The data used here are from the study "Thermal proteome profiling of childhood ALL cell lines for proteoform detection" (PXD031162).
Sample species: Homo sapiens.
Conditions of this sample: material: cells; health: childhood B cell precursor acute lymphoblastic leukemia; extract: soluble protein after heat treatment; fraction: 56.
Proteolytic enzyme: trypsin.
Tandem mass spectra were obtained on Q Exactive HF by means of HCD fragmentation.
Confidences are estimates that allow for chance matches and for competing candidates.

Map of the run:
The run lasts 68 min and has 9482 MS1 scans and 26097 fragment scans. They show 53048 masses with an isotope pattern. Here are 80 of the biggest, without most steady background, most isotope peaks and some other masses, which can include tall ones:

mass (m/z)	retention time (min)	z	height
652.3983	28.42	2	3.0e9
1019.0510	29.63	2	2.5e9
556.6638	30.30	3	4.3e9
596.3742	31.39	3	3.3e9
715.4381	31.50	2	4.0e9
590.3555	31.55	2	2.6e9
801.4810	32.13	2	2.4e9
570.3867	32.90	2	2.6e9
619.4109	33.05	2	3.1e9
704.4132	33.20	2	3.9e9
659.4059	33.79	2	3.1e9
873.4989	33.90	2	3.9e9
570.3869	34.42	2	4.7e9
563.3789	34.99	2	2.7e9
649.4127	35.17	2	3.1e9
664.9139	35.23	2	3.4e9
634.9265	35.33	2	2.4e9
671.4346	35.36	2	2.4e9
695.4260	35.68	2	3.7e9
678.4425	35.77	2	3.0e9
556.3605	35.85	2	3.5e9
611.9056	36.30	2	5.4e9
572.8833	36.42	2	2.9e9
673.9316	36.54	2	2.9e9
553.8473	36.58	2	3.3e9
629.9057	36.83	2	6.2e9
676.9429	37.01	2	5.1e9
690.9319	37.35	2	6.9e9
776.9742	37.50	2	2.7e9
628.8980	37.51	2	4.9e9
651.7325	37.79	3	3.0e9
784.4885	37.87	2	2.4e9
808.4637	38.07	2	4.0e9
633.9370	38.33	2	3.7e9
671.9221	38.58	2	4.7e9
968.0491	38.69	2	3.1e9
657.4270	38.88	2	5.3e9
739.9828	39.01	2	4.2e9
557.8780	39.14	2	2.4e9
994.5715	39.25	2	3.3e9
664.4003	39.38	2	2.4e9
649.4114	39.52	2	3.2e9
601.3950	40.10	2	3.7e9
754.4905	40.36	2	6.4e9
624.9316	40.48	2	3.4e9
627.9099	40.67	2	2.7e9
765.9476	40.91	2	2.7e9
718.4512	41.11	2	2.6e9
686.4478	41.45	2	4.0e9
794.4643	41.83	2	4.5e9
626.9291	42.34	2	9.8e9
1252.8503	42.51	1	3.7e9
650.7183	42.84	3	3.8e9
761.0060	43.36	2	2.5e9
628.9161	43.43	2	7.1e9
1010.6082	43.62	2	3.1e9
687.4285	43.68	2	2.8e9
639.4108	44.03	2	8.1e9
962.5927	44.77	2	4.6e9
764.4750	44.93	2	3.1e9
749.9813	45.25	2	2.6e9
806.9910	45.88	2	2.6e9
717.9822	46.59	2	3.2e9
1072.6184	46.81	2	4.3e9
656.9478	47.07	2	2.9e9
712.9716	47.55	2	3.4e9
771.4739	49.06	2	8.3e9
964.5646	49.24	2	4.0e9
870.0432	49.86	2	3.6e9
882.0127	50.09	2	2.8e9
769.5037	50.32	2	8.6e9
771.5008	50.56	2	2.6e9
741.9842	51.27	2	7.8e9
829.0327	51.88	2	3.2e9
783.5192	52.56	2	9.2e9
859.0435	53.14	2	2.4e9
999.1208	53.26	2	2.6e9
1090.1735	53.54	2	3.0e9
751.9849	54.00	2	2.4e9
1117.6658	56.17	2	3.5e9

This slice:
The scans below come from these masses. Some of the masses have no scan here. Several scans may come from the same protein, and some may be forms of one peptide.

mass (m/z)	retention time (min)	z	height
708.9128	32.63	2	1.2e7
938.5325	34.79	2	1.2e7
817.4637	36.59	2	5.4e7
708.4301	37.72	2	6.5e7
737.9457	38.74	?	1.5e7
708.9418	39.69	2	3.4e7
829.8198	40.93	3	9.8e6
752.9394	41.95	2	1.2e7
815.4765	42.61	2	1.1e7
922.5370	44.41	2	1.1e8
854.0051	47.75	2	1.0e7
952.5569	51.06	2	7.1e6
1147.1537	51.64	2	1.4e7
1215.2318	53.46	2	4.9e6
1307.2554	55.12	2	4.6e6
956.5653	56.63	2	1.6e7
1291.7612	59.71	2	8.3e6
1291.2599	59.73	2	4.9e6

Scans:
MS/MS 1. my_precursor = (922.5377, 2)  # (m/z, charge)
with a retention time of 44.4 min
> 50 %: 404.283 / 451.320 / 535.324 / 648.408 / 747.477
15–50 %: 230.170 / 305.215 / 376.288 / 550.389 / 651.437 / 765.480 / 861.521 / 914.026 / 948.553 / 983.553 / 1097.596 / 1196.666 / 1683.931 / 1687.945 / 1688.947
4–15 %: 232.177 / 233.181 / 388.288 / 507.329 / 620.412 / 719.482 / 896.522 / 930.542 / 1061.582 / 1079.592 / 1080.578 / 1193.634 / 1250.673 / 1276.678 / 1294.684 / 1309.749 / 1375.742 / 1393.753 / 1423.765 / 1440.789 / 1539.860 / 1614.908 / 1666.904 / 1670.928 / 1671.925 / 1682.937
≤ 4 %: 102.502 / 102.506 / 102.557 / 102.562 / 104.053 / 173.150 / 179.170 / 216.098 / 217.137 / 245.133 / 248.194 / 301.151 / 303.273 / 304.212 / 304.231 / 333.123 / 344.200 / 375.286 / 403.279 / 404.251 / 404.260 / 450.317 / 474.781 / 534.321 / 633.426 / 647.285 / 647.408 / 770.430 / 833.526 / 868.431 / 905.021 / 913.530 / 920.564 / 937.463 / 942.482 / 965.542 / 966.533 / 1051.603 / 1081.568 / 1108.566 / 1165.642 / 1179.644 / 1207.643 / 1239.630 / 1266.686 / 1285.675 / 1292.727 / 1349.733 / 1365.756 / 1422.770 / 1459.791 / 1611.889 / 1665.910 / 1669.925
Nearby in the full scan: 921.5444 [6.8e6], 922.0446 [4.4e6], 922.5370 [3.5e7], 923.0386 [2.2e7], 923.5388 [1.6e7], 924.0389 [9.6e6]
Assigned peaks:
m/z 451.32: y1+
m/z 550.39: y2+
m/z 651.44: y3+
m/z 765.48: y4+
m/z 896.52: y5+
m/z 983.55: y6+
m/z 1097.60: y7+
m/z 1196.67: y8+
m/z 1309.75: y9+
m/z 1440.79: y10+
m/z 404.28: b1+
m/z 535.32: b2+
m/z 648.41: b3+
m/z 747.48: b4+
m/z 861.52: b5+
m/z 948.55: b6+
m/z 1079.59: b7+
m/z 1193.63: b8+
m/z 1294.68: b9+
m/z 1393.75: b10+
m/z 633.43: y3-H2O+
m/z 965.54: y6-H2O+
m/z 966.53: y6-NH3+
m/z 1080.58: y7-NH3+
m/z 1179.64: y8-NH3+
m/z 1292.73: y9-NH3+
m/z 1422.77: y10-H2O+
m/z 1423.77: y10-NH3+
m/z 930.54: b6-H2O+
m/z 1061.58: b7-H2O+
m/z 1276.68: b9-H2O+
m/z 1375.74: b10-H2O+
m/z 376.29: a1+
m/z 507.33: a2+
m/z 620.41: a3+
m/z 719.48: a4+
m/z 833.53: a5+
m/z 920.56: a6+
m/z 1051.60: a7+
m/z 1165.64: a8+
m/z 1266.69: a9+
m/z 1365.76: a10+
m/z 913.53: prec-H2O++
m/z 914.03: prec-NH3++
m/z 216.10: int(NT)
m/z 217.14: int(ML-CO)
m/z 245.13: int(ML)
m/z 301.15: int(VNS)
m/z 333.12: int(NSM)
m/z 344.20: int(MLV)
m/z 104.05: imm(M)
m/z 305.22: intact tag
Possible identities: {"(tmtpro)-VMLVNSMNTVK(tmtpro)": "secure"}
Source protein: Vinculin (VCL, P18206)

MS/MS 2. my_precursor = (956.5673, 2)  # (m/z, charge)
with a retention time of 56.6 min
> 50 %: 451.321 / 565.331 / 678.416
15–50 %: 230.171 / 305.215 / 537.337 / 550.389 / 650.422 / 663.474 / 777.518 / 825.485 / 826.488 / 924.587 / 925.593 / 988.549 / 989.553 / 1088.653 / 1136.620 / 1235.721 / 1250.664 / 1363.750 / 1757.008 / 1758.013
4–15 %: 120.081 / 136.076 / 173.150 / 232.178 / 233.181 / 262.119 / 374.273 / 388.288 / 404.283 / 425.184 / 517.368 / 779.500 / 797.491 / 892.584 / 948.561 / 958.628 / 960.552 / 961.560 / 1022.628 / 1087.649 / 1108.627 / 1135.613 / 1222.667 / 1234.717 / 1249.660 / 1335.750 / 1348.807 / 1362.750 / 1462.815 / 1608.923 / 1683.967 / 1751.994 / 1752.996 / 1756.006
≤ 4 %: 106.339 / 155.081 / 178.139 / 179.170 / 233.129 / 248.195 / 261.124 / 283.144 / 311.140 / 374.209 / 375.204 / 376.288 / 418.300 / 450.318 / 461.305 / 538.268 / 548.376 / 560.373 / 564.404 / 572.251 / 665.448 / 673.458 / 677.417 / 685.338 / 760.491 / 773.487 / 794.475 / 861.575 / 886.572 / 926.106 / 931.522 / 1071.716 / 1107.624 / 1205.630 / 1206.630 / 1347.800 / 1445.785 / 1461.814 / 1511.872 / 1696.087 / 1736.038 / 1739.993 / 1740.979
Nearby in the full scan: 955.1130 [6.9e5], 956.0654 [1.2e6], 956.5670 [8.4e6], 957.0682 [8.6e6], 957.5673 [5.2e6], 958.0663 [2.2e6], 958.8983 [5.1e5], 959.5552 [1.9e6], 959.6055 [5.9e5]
Assigned peaks:
m/z 451.32: y1+
m/z 550.39: y2+
m/z 663.47: y3+
m/z 777.52: y4+
m/z 924.59: y5+
m/z 1087.65: y6+
m/z 1234.72: y7+
m/z 1347.80: y8+
m/z 565.33: b2+
m/z 678.42: b3+
m/z 825.49: b4+
m/z 988.55: b5+
m/z 1135.61: b6+
m/z 1249.66: b7+
m/z 1362.75: b8+
m/z 1461.81: b9+
m/z 760.49: y4-NH3+
m/z 374.27: a1+
m/z 537.34: a2+
m/z 650.42: a3+
m/z 797.49: a4+
m/z 960.55: a5+
m/z 1107.62: a6+
m/z 262.12: int(FN)
m/z 283.14: int(FY-CO)
m/z 311.14: int(FY)
m/z 375.20: int(FNI)
m/z 425.18: int(YFN)
m/z 538.27: int(YFNI)
m/z 572.25: int(FYFN)
m/z 120.08: imm(F)
m/z 136.08: imm(Y)
m/z 305.22: intact tag
m/z 826.49: b4+ isotope
m/z 961.56: a5+ isotope
Possible identities: {"(tmtpro)-PYLFYFNIVK(tmtpro)": "secure"}
Source protein: Choline transporter-like protein 2 (SLC44A2, Q8IWA5)

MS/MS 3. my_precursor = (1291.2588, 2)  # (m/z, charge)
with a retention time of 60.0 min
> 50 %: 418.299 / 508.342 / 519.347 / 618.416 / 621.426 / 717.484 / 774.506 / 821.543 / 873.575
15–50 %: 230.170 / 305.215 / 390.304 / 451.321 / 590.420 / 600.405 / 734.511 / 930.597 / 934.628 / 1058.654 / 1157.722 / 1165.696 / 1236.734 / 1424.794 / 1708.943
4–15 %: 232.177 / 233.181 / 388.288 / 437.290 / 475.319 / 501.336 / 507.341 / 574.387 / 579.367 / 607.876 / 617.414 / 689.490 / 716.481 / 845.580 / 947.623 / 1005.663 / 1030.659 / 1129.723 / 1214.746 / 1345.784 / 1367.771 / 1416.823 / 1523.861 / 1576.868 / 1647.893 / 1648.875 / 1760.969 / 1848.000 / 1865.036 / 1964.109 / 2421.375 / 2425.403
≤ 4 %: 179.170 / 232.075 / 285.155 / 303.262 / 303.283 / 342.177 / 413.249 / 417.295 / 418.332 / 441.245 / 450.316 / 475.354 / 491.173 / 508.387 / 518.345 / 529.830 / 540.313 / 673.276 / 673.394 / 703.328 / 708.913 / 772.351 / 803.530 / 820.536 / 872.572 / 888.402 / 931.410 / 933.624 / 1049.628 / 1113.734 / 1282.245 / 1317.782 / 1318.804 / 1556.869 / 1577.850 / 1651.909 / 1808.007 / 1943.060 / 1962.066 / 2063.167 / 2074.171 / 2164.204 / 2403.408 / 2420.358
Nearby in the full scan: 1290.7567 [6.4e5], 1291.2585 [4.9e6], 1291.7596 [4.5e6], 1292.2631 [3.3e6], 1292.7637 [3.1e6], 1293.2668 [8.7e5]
Assigned peaks:
m/z 451.32: y1+
m/z 508.34: y2+
m/z 621.43: y3+
m/z 734.51: y4+
m/z 821.54: y5+
m/z 934.63: y6+
m/z 1005.66: y7+
m/z 1165.70: y8+
m/z 1236.73: y9+
m/z 1367.77: y10+
m/z 1424.79: y11+
m/z 1523.86: y12+
m/z 1651.91: y13+
m/z 1708.94: y14+
m/z 1808.01: y15+
m/z 1865.04: y16+
m/z 1964.11: y17+
m/z 2063.17: y18+
m/z 2164.20: y19+
m/z 418.30: b1+
m/z 519.35: b2+
m/z 618.42: b3+
m/z 717.48: b4+
m/z 774.51: b5+
m/z 873.58: b6+
m/z 930.60: b7+
m/z 1058.65: b8+
m/z 1157.72: b9+
m/z 1214.75: b10+
m/z 1345.78: b11+
m/z 1416.82: b12+
m/z 1647.89: b14+
m/z 1760.97: b15+
m/z 1848.00: b16+
m/z 2074.17: b18+
m/z 803.53: y5-H2O+
m/z 501.34: b2-H2O+
m/z 600.41: b3-H2O+
m/z 390.30: a1+
m/z 590.42: a3+
m/z 689.49: a4+
m/z 845.58: a6+
m/z 1030.66: a8+
m/z 1129.72: a9+
m/z 1317.78: a11+
m/z 1282.25: prec-H2O++
m/z 232.08: int(AC(cam))
m/z 285.16: int(VGQ)
m/z 342.18: int(GVGQ)
m/z 305.22: intact tag
Possible identities: {"(tmtpro)-ITVVGVGQVGMAC(cam)AISILGK(tmtpro)": "secure"}
Source protein: L-lactate dehydrogenase B chain (LDHB, P07195)

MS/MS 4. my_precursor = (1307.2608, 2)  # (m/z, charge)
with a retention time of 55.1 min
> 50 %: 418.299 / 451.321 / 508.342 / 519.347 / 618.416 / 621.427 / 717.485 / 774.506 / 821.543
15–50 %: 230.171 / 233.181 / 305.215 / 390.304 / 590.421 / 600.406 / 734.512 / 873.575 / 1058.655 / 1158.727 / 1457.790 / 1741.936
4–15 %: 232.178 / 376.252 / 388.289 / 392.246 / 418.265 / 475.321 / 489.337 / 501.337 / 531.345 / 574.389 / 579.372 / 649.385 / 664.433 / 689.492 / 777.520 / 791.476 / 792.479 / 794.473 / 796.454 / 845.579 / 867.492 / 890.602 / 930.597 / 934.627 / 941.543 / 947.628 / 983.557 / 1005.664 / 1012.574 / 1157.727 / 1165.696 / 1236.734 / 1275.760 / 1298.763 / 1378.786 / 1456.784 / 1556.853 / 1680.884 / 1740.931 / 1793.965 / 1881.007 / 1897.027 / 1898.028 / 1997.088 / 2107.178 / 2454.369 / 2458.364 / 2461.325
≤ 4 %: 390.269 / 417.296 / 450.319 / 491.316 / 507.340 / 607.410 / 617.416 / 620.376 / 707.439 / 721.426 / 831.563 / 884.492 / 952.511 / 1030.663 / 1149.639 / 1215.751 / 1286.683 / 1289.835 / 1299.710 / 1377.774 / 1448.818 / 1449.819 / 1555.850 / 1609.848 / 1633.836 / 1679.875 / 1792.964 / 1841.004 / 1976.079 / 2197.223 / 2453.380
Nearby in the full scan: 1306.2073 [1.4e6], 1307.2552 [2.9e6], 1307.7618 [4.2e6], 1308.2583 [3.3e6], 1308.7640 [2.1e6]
Against scan 3, the neutral mass is about 32.00 Da heavier. Recurring here: scan 3's y2+, y3+, y4+, y5+, y6+, y7+, y8+ and y9+. Shifted by that mass: scan 3's b11+ to 1377.77, b12+ to 1448.82, b14+ to 1679.88, b15+ to 1792.96, y11+ to 1456.78.
Assigned peaks:
m/z 451.32: y1+
m/z 508.34: y2+
m/z 621.43: y3+
m/z 734.51: y4+
m/z 821.54: y5+
m/z 934.63: y6+
m/z 1005.66: y7+
m/z 1165.70: y8+
m/z 1236.73: y9+
m/z 1456.78: y11+
m/z 1555.85: y12+
m/z 1740.93: y14+
m/z 1897.03: y16+
m/z 418.30: b1+
m/z 519.35: b2+
m/z 618.42: b3+
m/z 717.49: b4+
m/z 774.51: b5+
m/z 873.58: b6+
m/z 930.60: b7+
m/z 1058.66: b8+
m/z 1157.73: b9+
m/z 1377.77: b11+
m/z 1448.82: b12+
m/z 1679.88: b14+
m/z 1792.96: b15+
m/z 491.32: y2-NH3+
m/z 501.34: b2-H2O+
m/z 600.41: b3-H2O+
m/z 390.30: a1+
m/z 590.42: a3+
m/z 689.49: a4+
m/z 845.58: a6+
m/z 1030.66: a8+
m/z 305.22: intact tag
m/z 1158.73: b9+ isotope
m/z 1378.79: b11+ isotope
m/z 1449.82: b12+ isotope
m/z 1457.79: y11+ isotope
m/z 1680.88: b14+ isotope
m/z 1793.97: b15+ isotope
Possible identities: {"(tmtpro)-ITVVGVGQVGM(diox)AC(cam)AISILGK(tmtpro)": "probable"}
Source protein: L-lactate dehydrogenase B chain (LDHB, P07195)

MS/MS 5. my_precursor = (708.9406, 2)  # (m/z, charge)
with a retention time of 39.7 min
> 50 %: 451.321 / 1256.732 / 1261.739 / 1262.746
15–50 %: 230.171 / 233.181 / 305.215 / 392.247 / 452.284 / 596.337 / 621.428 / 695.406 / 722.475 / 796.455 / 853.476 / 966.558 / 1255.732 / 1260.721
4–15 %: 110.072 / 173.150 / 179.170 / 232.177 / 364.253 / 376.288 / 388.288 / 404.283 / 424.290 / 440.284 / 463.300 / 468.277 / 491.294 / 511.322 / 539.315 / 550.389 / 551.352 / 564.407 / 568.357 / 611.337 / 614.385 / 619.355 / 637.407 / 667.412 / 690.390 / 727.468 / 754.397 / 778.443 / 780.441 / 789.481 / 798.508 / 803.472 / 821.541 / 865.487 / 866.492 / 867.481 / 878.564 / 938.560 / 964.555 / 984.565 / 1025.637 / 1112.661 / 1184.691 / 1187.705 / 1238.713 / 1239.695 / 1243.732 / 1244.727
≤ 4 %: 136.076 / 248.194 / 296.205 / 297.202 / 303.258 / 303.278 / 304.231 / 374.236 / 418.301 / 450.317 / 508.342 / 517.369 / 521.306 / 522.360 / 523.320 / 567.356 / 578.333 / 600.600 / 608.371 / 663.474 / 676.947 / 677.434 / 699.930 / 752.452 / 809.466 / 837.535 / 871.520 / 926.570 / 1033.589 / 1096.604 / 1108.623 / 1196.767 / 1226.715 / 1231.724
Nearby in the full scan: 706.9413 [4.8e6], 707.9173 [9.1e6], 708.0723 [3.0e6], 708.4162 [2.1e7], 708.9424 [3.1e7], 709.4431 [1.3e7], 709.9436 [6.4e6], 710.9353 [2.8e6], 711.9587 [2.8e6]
Assigned peaks:
m/z 451.32: y1+
m/z 564.41: y2+
m/z 621.43: y3+
m/z 821.54: y5+
m/z 468.28: b1+
m/z 596.34: b2+
m/z 796.46: b4+
m/z 853.48: b5+
m/z 966.56: b6+
m/z 578.33: b2-H2O+
m/z 778.44: b4-H2O+
m/z 440.28: a1+
m/z 938.56: a6+
m/z 699.93: prec-H2O++
m/z 136.08: imm(Y)
m/z 305.22: intact tag
Possible identities: {"(tmtpro)-YQSLGIK(tmtpro)": "uncertain"}

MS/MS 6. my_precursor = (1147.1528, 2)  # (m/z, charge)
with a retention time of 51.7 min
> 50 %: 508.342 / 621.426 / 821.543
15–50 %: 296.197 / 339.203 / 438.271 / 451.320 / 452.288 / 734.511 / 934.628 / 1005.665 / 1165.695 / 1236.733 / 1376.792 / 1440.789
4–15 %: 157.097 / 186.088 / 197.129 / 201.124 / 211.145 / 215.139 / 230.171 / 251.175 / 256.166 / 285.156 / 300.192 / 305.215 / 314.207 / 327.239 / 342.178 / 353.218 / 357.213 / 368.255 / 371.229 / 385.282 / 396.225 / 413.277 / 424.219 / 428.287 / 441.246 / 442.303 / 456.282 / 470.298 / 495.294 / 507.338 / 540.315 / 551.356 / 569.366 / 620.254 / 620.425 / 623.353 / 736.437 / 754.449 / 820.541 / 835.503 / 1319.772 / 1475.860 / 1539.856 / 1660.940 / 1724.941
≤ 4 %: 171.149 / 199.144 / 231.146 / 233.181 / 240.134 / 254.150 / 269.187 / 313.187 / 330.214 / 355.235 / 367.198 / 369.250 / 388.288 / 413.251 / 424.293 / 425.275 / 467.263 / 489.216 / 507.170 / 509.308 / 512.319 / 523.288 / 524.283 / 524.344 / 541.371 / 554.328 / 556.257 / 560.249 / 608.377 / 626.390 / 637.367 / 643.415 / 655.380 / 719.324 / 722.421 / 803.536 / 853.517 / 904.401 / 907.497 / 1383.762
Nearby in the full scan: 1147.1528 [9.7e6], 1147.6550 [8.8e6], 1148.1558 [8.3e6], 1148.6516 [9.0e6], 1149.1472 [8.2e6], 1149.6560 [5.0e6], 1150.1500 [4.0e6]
Against scan 3, this peptide measures about 288.21 Da lighter. Recurring here: scan 3's y2+, y3+, y4+, y5+, y6+, y7+, y8+ and y9+.
Assigned peaks:
m/z 451.32: y1+
m/z 508.34: y2+
m/z 621.43: y3+
m/z 734.51: y4+
m/z 821.54: y5+
m/z 934.63: y6+
m/z 1005.67: y7+
m/z 1165.70: y8+
m/z 1236.73: y9+
m/z 1383.76: y10+
m/z 1440.79: y11+
m/z 1539.86: y12+
m/z 1724.94: y14+
m/z 215.14: b2+
m/z 314.21: b3+
m/z 413.28: b4+
m/z 470.30: b5+
m/z 569.37: b6+
m/z 626.39: b7+
m/z 754.45: b8+
m/z 853.52: b9+
m/z 803.54: y5-H2O+
m/z 1319.77: y10-CH4SO+
m/z 1376.79: y11-CH4SO+
m/z 1475.86: y12-CH4SO+
m/z 1660.94: y14-CH4SO+
m/z 197.13: b2-H2O+
m/z 296.20: b3-H2O+
m/z 452.29: b5-H2O+
m/z 551.36: b6-H2O+
m/z 608.38: b7-H2O+
m/z 736.44: b8-H2O+
m/z 835.50: b9-H2O+
m/z 385.28: a4+
m/z 442.30: a5+
m/z 541.37: a6+
m/z 157.10: int(VG)
m/z 171.15: int(VV-CO)
m/z 186.09: int(GQ)
m/z 199.14: int(VV)
m/z 201.12: int(TV)
m/z 256.17: int(VVG)
m/z 285.16: int(VGQ)
m/z 300.19: int(TVV)
m/z 313.19: int(VGVG)
m/z 342.18: int(GVGQ)
m/z 355.24: int(VVGV)
m/z 357.21: int(TVVG)
m/z 371.23: int(SILG)
m/z 305.22: intact tag
Possible identities: {"ITVVGVGQVGM(ox)AC(cam)AISILGK(tmtpro)": "secure"}
Source protein: L-lactate dehydrogenase B chain (LDHB, P07195)

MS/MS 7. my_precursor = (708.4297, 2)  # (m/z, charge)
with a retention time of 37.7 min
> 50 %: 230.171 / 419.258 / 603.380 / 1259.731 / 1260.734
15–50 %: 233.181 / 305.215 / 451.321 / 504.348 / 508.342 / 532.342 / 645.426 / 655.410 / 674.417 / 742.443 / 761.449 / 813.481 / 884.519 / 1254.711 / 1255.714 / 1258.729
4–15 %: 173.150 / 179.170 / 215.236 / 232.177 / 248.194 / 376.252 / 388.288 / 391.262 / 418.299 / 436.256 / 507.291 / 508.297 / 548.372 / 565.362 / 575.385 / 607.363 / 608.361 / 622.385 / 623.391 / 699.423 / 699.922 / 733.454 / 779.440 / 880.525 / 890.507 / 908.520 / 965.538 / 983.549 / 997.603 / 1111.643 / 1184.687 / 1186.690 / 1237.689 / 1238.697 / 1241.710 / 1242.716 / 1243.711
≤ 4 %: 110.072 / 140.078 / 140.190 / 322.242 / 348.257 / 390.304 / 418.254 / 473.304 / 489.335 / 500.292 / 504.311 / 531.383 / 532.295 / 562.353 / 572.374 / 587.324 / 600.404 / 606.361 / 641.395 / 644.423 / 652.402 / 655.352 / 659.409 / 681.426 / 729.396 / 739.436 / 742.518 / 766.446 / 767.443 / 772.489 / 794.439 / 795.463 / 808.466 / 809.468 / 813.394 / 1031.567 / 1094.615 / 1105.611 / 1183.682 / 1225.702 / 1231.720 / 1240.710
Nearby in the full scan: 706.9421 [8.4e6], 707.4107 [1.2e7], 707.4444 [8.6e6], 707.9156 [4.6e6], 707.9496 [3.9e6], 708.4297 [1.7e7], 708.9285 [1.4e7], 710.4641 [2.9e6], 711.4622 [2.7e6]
Assigned peaks:
m/z 451.32: y1+
m/z 508.34: y2+
m/z 655.41: y3+
m/z 742.44: y4+
m/z 813.48: y5+
m/z 884.52: y6+
m/z 997.60: y7+
m/z 419.26: b1+
m/z 532.34: b2+
m/z 603.38: b3+
m/z 674.42: b4+
m/z 761.45: b5+
m/z 908.52: b6+
m/z 965.54: b7+
m/z 795.46: y5-H2O+
m/z 890.51: b6-H2O+
m/z 391.26: a1+
m/z 504.35: a2+
m/z 575.39: a3+
m/z 733.45: a5+
m/z 880.53: a6+
m/z 699.42: prec-H2O++
m/z 699.92: prec-NH3++
m/z 305.22: intact tag
Possible identities: {"(tmtpro)-NLAASFGK(tmtpro)": "secure"}
Source protein: Dihydrolipoyl dehydrogenase, mitochondrial (DLD, P09622)

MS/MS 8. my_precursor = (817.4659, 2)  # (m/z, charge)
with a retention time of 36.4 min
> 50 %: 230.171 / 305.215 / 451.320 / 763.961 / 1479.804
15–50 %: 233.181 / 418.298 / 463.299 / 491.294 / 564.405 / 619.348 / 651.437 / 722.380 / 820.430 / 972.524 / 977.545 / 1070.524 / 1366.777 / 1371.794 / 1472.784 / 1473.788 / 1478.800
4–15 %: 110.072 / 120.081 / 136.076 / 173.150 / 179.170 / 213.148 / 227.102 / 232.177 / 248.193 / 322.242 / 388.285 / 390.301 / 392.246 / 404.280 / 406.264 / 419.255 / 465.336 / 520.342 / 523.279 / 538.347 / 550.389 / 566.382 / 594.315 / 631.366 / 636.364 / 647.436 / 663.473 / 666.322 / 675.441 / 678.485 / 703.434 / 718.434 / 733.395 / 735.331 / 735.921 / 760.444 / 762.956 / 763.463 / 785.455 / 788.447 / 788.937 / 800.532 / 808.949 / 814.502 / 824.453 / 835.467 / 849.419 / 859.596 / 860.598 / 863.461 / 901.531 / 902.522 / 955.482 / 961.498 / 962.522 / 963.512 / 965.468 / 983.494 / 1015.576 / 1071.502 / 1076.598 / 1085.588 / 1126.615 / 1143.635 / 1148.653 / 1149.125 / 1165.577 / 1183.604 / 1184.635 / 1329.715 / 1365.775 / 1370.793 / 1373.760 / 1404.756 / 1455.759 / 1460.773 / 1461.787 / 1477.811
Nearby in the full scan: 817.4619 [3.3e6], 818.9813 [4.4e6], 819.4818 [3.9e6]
Assigned peaks:
m/z 451.32: y1+
m/z 564.41: y2+
m/z 651.44: y3+
m/z 814.50: y4+
m/z 901.53: y5+
m/z 1015.58: y6+
m/z 1143.64: y7+
m/z 491.29: b1+
m/z 619.35: b2+
m/z 733.40: b3+
m/z 820.43: b4+
m/z 983.49: b5+
m/z 1070.52: b6+
m/z 1183.60: b7+
m/z 1126.62: y7-NH3+
m/z 463.30: a1+
m/z 808.95: prec-NH3++
m/z 136.08: imm(Y)
m/z 305.22: intact tag
Possible identities: {"(tmtpro)-WQNSYSIK(tmtpro)": "secure"}
Source protein: Ubiquitin-conjugating enzyme E2 variant 1 (UBE2V1, Q13404) (or a close relative)

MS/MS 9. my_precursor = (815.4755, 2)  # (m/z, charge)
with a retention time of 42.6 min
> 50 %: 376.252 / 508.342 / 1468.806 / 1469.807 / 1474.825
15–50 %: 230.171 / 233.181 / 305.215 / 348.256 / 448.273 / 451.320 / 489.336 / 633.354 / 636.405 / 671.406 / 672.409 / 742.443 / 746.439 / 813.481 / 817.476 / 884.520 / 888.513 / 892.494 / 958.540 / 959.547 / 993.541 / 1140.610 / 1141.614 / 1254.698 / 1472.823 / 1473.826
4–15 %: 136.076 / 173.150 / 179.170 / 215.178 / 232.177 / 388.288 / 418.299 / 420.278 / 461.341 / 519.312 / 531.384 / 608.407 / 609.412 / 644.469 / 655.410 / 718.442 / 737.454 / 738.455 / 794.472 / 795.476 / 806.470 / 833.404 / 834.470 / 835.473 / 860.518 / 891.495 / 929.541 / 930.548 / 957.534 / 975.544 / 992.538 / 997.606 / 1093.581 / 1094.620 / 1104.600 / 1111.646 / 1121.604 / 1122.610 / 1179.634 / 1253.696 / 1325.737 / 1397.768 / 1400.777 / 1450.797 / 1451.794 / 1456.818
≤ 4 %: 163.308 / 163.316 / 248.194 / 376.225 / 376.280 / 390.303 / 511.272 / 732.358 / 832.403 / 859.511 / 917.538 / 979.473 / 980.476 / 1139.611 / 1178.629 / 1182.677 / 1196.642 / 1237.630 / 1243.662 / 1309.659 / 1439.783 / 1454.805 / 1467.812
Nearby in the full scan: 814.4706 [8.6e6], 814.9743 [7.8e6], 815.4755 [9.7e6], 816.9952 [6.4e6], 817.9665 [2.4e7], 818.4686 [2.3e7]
Relative to scan 7, the neutral mass is about 214.09 Da heavier. Shared peaks include that scan's y1+, y2+, y3+, y4+, y5+, y6+ and y7+. Moved by the same mass: that scan's b1+ to 633.35 (b3+ here), b2+ to 746.44 (b4+ here), b3+ to 817.48 (b5+ here), b4+ to 888.51 (b6+ here), b5+ to 975.54 (b7+ here).
Assigned peaks:
m/z 451.32: y1+
m/z 508.34: y2+
m/z 655.41: y3+
m/z 742.44: y4+
m/z 813.48: y5+
m/z 884.52: y6+
m/z 997.61: y7+
m/z 1111.65: y8+
m/z 1182.68: y9+
m/z 448.27: b1+
m/z 519.31: b2+
m/z 633.35: b3+
m/z 746.44: b4+
m/z 817.48: b5+
m/z 888.51: b6+
m/z 975.54: b7+
m/z 1122.61: b8+
m/z 1179.63: b9+
m/z 795.48: y5-H2O+
m/z 1094.62: y8-NH3+
m/z 957.53: b7-H2O+
m/z 1104.60: b8-H2O+
m/z 420.28: a1+
m/z 718.44: a4+
m/z 860.52: a6+
m/z 806.47: prec-H2O++
m/z 305.22: intact tag
Possible identities: {"(tmtpro)-E(me)ANLAASFGK(tmtpro)": "probable"}
Source protein: Dihydrolipoyl dehydrogenase, mitochondrial (DLD, P09622)

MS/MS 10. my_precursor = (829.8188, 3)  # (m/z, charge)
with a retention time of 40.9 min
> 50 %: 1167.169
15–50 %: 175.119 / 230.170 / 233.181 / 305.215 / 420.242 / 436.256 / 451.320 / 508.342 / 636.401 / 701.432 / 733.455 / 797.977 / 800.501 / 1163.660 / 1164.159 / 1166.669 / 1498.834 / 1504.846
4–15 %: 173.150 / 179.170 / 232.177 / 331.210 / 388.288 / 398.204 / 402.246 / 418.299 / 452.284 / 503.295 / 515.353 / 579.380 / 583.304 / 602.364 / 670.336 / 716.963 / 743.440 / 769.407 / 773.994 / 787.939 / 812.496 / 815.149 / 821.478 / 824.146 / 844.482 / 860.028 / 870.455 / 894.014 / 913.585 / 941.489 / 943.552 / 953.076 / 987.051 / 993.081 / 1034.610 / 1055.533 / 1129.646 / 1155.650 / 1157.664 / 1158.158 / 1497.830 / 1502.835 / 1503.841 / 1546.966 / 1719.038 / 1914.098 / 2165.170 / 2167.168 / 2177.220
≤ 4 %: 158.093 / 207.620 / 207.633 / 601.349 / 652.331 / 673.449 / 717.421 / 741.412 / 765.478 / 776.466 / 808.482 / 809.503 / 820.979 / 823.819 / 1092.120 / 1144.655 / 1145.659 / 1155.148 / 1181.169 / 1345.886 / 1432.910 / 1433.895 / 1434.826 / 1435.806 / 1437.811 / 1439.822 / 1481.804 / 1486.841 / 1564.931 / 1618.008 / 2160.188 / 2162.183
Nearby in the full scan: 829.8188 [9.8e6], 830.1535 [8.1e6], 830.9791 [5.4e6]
Assigned peaks:
m/z 175.12: y1+
m/z 331.21: y3+
m/z 402.25: y4+
m/z 503.30: y5+
m/z 602.36: y6+
m/z 701.43: y7+
m/z 800.50: y8+
m/z 913.59: y9+
m/z 1345.89: y10+
m/z 673.45: y10++
m/z 1432.91: y11+
m/z 716.96: y11++
m/z 1546.97: y12+
m/z 1618.01: y13+
m/z 809.50: y13++
m/z 1719.04: y14+
m/z 860.03: y14++
m/z 953.08: y16++
m/z 1034.61: y17++
m/z 420.24: b1+
m/z 583.30: b2+
m/z 670.34: b3+
m/z 769.41: b4+
m/z 870.46: b5+
m/z 941.49: b6+
m/z 1055.53: b7+
m/z 787.94: b9++
m/z 844.48: b10++
m/z 894.01: b11++
m/z 943.55: b12++
m/z 993.08: b13++
m/z 158.09: y1-NH3+
m/z 765.48: y12-NH3++
m/z 652.33: b3-H2O+
m/z 741.41: a4+
m/z 823.82: prec-H2O+++
m/z 824.15: prec-NH3+++
m/z 305.22: intact tag
Possible identities: {"(tmtpro)-DYSVTANSK(tmtpro)IVVVTAGVR": "secure"}
Source protein: L-lactate dehydrogenase B chain (LDHB, P07195)

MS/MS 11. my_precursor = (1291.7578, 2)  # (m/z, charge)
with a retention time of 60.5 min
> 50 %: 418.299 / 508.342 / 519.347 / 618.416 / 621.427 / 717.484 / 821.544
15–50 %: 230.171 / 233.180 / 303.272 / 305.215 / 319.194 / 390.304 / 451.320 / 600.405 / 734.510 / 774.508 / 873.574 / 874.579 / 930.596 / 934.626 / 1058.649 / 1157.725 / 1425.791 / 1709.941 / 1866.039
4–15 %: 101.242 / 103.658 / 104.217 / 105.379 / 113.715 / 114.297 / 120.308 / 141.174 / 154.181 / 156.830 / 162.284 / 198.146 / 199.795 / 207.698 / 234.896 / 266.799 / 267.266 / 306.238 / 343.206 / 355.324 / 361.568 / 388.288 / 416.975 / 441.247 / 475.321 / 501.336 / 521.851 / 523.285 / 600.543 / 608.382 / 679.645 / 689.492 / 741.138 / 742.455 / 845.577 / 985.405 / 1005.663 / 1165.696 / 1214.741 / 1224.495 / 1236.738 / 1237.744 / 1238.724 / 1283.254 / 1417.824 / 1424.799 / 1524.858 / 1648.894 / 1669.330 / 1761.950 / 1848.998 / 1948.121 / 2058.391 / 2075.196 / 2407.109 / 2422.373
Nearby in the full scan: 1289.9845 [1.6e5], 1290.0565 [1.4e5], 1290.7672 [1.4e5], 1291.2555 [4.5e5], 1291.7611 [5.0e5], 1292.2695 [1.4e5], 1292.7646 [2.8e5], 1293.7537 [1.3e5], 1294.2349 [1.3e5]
Assigned peaks: none made
Possible identities: no reliable match

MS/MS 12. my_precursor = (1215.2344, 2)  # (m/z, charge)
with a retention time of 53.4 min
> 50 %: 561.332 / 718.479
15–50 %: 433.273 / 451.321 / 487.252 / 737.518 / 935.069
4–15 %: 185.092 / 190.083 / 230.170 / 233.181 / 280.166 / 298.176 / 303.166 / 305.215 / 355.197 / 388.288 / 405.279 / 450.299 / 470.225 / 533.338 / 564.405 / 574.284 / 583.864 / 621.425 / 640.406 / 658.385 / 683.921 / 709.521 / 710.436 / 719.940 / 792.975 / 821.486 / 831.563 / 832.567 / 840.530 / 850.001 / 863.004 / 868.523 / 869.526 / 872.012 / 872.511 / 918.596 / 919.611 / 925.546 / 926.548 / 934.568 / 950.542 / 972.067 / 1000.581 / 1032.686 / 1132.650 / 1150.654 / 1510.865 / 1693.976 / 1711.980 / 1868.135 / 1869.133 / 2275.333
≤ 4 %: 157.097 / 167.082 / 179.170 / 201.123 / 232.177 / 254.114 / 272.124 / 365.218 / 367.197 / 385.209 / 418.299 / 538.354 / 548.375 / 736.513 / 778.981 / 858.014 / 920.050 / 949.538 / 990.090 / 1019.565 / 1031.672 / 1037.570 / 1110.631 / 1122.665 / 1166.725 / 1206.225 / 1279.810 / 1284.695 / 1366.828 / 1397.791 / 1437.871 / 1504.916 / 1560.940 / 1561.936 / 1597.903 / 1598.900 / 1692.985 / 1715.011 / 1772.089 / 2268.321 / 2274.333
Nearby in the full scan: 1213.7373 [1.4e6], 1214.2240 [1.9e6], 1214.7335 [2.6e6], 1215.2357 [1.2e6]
Assigned peaks:
m/z 451.32: y1+
m/z 564.41: y2+
m/z 621.43: y3+
m/z 718.48: y4+
m/z 831.56: y5+
m/z 918.60: y6+
m/z 1031.67: y7+
m/z 433.27: b1+
m/z 561.33: b2+
m/z 658.39: b3+
m/z 868.52: b5+
m/z 925.55: b6+
m/z 405.28: a1+
m/z 533.34: a2+
m/z 840.53: a5+
m/z 254.11: int(PSS-H2O)
m/z 272.12: int(PSS)
m/z 280.17: int(SLP-H2O)
m/z 298.18: int(SLP)
m/z 355.20: int(LGPS)
m/z 365.22: int(PPLG)
m/z 305.22: intact tag
m/z 832.57: y5+ isotope
m/z 869.53: b5+ isotope
m/z 926.55: b6+ isotope
Possible identities: {"(tmtpro)-QQPPLGPSSSLLSLPGLK(tmtpro) as its M+2 isotope": "secure"}
Source protein: TBC1 domain family member 10B (TBC1D10B, Q4KMP7)

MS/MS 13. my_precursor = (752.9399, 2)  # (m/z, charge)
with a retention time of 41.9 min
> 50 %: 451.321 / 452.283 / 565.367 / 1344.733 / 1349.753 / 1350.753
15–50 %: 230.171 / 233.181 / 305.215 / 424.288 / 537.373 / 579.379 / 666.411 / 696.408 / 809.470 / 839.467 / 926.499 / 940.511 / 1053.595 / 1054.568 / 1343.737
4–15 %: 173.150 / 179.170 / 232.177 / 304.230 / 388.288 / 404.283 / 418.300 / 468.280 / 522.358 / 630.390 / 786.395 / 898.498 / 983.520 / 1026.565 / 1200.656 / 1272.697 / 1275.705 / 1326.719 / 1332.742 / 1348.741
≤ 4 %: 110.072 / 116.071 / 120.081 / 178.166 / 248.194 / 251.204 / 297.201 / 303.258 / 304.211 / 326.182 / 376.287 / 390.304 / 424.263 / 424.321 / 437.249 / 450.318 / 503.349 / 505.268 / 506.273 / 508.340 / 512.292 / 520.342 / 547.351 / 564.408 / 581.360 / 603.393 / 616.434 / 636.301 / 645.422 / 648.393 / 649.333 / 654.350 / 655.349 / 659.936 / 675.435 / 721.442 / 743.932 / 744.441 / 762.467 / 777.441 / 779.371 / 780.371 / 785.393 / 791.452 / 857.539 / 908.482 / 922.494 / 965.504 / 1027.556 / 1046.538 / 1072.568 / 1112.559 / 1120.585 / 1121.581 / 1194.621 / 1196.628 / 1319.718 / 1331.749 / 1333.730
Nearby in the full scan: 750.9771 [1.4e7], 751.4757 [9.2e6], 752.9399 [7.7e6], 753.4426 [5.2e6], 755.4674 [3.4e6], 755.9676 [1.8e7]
Assigned peaks:
m/z 451.32: y1+
m/z 522.36: y2+
m/z 579.38: y3+
m/z 666.41: y4+
m/z 809.47: y5+
m/z 940.51: y6+
m/z 1053.60: y7+
m/z 452.28: b1+
m/z 565.37: b2+
m/z 696.41: b3+
m/z 839.47: b4+
m/z 926.50: b5+
m/z 983.52: b6+
m/z 791.45: y5-H2O+
m/z 922.49: y6-H2O+
m/z 547.35: b2-H2O+
m/z 908.48: b5-H2O+
m/z 965.50: b6-H2O+
m/z 424.29: a1+
m/z 537.37: a2+
m/z 898.50: a5+
m/z 743.93: prec-H2O++
m/z 120.08: imm(F)
m/z 305.22: intact tag
m/z 744.44: prec-H2O++ isotope
Possible identities: {"(tmtpro)-FIME(me)SGAK(tmtpro)": "probable"}
Source protein: Small ribosomal subunit protein uS3 (RPS3, P23396)

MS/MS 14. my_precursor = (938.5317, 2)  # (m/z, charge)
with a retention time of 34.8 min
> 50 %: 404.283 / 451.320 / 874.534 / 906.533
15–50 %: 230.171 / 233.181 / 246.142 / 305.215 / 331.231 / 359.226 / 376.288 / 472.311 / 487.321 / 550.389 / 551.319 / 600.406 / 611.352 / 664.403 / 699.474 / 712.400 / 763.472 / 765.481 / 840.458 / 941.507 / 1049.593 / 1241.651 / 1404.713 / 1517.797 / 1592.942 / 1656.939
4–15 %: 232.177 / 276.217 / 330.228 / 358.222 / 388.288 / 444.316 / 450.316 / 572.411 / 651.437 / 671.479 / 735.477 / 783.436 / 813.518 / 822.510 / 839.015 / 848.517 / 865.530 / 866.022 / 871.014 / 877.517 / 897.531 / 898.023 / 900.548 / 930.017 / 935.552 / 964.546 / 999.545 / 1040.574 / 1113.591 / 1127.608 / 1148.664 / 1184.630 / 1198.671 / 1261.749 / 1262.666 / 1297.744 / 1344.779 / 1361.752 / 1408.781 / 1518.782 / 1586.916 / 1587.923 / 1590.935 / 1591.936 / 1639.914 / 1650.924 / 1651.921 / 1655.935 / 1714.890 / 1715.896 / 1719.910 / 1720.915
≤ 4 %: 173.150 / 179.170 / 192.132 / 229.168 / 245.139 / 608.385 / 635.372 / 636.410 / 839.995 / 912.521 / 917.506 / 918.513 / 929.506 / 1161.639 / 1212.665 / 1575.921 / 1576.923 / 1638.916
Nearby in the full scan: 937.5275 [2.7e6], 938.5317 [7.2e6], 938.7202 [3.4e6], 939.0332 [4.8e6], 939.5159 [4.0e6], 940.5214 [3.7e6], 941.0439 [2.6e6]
Compared with scan 1, the neutral mass is about 31.99 Da heavier. Recurring here: that scan's b1+, y1+, y2+, y3+ and y4+.
Assigned peaks:
m/z 451.32: y1+
m/z 550.39: y2+
m/z 651.44: y3+
m/z 765.48: y4+
m/z 912.52: y5+
m/z 999.55: y6+
m/z 1113.59: y7+
m/z 1212.67: y8+
m/z 404.28: b1+
m/z 551.32: b2+
m/z 664.40: b3+
m/z 763.47: b4+
m/z 877.52: b5+
m/z 964.55: b6+
m/z 848.52: y5-CH4SO+
m/z 935.55: y6-CH4SO+
m/z 1049.59: y7-CH4SO+
m/z 1148.66: y8-CH4SO+
m/z 1261.75: y9-CH4SO+
m/z 1408.78: y10-CH4SO+
m/z 487.32: b2-CH4SO+
m/z 600.41: b3-CH4SO+
m/z 699.47: b4-CH4SO+
m/z 813.52: b5-CH4SO+
m/z 900.55: b6-CH4SO+
m/z 1361.75: b10-CH4SO+
m/z 376.29: a1+
m/z 636.41: a3+
m/z 735.48: a4+
m/z 906.53: prec-CH4SO++
m/z 930.02: prec-NH3++
m/z 305.22: intact tag
Possible identities: {"(tmtpro)-VM(ox)LVNSM(ox)NTVK(tmtpro)": "secure"}
Source protein: Vinculin (VCL, P18206)

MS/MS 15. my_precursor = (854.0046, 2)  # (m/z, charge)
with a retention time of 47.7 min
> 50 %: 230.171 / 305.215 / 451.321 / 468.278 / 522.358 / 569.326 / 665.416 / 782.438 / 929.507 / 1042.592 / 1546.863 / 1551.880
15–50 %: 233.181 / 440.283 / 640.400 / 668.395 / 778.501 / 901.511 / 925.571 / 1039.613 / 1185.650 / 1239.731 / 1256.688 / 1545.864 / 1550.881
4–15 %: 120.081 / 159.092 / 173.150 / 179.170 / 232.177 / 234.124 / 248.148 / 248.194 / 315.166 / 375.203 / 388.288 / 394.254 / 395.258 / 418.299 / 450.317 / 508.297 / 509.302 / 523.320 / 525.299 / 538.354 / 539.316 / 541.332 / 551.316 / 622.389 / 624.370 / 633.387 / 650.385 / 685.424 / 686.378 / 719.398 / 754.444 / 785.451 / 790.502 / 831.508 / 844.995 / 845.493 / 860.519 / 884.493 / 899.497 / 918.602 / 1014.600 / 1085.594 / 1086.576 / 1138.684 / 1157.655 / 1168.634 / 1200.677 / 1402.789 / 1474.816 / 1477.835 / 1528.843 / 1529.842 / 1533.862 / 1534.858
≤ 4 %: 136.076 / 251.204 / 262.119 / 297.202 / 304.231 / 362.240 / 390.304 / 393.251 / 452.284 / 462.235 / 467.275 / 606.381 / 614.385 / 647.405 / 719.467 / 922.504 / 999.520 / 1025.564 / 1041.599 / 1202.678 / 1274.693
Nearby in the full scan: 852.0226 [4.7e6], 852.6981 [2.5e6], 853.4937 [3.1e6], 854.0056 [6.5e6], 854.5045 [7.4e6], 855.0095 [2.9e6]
Assigned peaks:
m/z 451.32: y1+
m/z 522.36: y2+
m/z 665.42: y3+
m/z 778.50: y4+
m/z 925.57: y5+
m/z 1039.61: y6+
m/z 1138.68: y7+
m/z 1239.73: y8+
m/z 468.28: b1+
m/z 569.33: b2+
m/z 668.40: b3+
m/z 782.44: b4+
m/z 929.51: b5+
m/z 1042.59: b6+
m/z 1185.65: b7+
m/z 1256.69: b8+
m/z 647.41: y3-H2O+
m/z 551.32: b2-H2O+
m/z 650.39: b3-H2O+
m/z 1025.56: b6-NH3+
m/z 1168.63: b7-NH3+
m/z 440.28: a1+
m/z 541.33: a2+
m/z 640.40: a3+
m/z 754.44: a4+
m/z 901.51: a5+
m/z 1014.60: a6+
m/z 1157.66: a7+
m/z 845.00: prec-H2O++
m/z 845.49: prec-NH3++
m/z 234.12: int(NF-CO)
m/z 262.12: int(NF)
m/z 315.17: int(TVN)
m/z 375.20: int(NFL)
m/z 462.24: int(TVNF)
m/z 120.08: imm(F)
m/z 136.08: imm(Y)
m/z 305.22: intact tag
Possible identities: {"(tmtpro)-YTVNFLE(me)AK(tmtpro)": "probable"}
Source protein: Histone-arginine methyltransferase CARM1 (CARM1, Q86X55)

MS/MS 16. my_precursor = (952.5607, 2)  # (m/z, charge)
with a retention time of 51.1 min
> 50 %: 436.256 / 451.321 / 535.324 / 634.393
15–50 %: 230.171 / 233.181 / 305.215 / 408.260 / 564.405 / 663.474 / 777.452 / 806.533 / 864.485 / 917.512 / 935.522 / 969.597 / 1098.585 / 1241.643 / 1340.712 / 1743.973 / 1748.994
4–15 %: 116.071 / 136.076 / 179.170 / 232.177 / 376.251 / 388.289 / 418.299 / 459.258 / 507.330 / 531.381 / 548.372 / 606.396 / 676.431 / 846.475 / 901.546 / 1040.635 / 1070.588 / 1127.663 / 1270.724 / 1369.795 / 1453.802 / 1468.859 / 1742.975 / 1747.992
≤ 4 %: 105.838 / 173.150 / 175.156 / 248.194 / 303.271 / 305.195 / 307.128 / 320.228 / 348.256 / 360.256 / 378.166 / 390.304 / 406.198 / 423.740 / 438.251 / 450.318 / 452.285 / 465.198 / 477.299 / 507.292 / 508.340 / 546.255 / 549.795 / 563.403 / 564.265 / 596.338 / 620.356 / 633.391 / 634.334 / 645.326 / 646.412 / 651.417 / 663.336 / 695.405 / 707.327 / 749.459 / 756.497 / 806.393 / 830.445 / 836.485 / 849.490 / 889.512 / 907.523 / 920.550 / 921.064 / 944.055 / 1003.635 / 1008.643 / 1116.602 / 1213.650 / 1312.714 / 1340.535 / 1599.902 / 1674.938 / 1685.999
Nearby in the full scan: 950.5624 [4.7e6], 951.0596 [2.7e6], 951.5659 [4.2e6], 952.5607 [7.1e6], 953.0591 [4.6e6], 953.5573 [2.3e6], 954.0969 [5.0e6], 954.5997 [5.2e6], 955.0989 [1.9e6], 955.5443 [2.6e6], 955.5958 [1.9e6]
Assigned peaks:
m/z 451.32: y1+
m/z 564.41: y2+
m/z 663.47: y3+
m/z 806.53: y4+
m/z 969.60: y5+
m/z 1040.64: y6+
m/z 1127.66: y7+
m/z 1270.72: y8+
m/z 1369.80: y9+
m/z 1468.86: y10+
m/z 436.26: b1+
m/z 535.32: b2+
m/z 634.39: b3+
m/z 777.45: b4+
m/z 864.49: b5+
m/z 935.52: b6+
m/z 1098.59: b7+
m/z 1241.64: b8+
m/z 1340.71: b9+
m/z 1453.80: b10+
m/z 846.48: b5-H2O+
m/z 917.51: b6-H2O+
m/z 408.26: a1+
m/z 507.33: a2+
m/z 606.40: a3+
m/z 749.46: a4+
m/z 836.49: a5+
m/z 907.52: a6+
m/z 1070.59: a7+
m/z 1213.65: a8+
m/z 1312.71: a9+
m/z 307.13: int(YE(me))
m/z 378.17: int(AYE(me))
m/z 406.20: int(YE(me)V)
m/z 465.20: int(E(me)SAY)
m/z 136.08: imm(Y)
m/z 305.22: intact tag
Possible identities: {"(tmtpro)-MVVE(me)SAYE(me)VIK(tmtpro)": "probable"}
Source protein: L-lactate dehydrogenase B chain (LDHB, P07195)

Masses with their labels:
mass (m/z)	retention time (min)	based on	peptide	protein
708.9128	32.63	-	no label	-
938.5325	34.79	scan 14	(tmtpro)-VM(ox)LVNSM(ox)NTVK(tmtpro)	VCL
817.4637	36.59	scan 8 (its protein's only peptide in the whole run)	(tmtpro)-WQNSYSIK(tmtpro)	UBE2V1 (or a close relative) (rests on one peptide)
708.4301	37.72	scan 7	(tmtpro)-NLAASFGK(tmtpro)	DLD
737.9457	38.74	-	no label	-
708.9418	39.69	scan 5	(tmtpro)-YQSLGIK(tmtpro) (uncertain)	-
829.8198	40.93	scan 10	(tmtpro)-DYSVTANSK(tmtpro)IVVVTAGVR	LDHB
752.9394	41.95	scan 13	(tmtpro)-FIME(me)SGAK(tmtpro)	RPS3
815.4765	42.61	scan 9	(tmtpro)-E(me)ANLAASFGK(tmtpro)	DLD
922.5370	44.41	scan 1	(tmtpro)-VMLVNSMNTVK(tmtpro)	VCL
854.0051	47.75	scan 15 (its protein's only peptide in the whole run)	(tmtpro)-YTVNFLE(me)AK(tmtpro)	CARM1 (rests on one peptide)
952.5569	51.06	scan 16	(tmtpro)-MVVE(me)SAYE(me)VIK(tmtpro)	LDHB
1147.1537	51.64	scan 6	ITVVGVGQVGM(ox)AC(cam)AISILGK(tmtpro)	LDHB
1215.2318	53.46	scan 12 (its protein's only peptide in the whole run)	(tmtpro)-QQPPLGPSSSLLSLPGLK(tmtpro) as its M+2 isotope	TBC1D10B (rests on one peptide)
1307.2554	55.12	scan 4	(tmtpro)-ITVVGVGQVGM(diox)AC(cam)AISILGK(tmtpro)	LDHB
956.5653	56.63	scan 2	(tmtpro)-PYLFYFNIVK(tmtpro)	SLC44A2
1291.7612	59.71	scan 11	no label	-
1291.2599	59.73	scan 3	(tmtpro)-ITVVGVGQVGMAC(cam)AISILGK(tmtpro)	LDHB

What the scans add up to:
- Scans 3, 4, 6, 10 and 16: 3 peptides of L-lactate dehydrogenase B chain (LDHB, P07195). These scans cover residues 24-43, 83-100 and 234-244 of its 334 residues.
- Scans 7 and 9: 2 peptides of Dihydrolipoyl dehydrogenase, mitochondrial (DLD, P09622). These scans cover residues 496-505 of its 509 residues.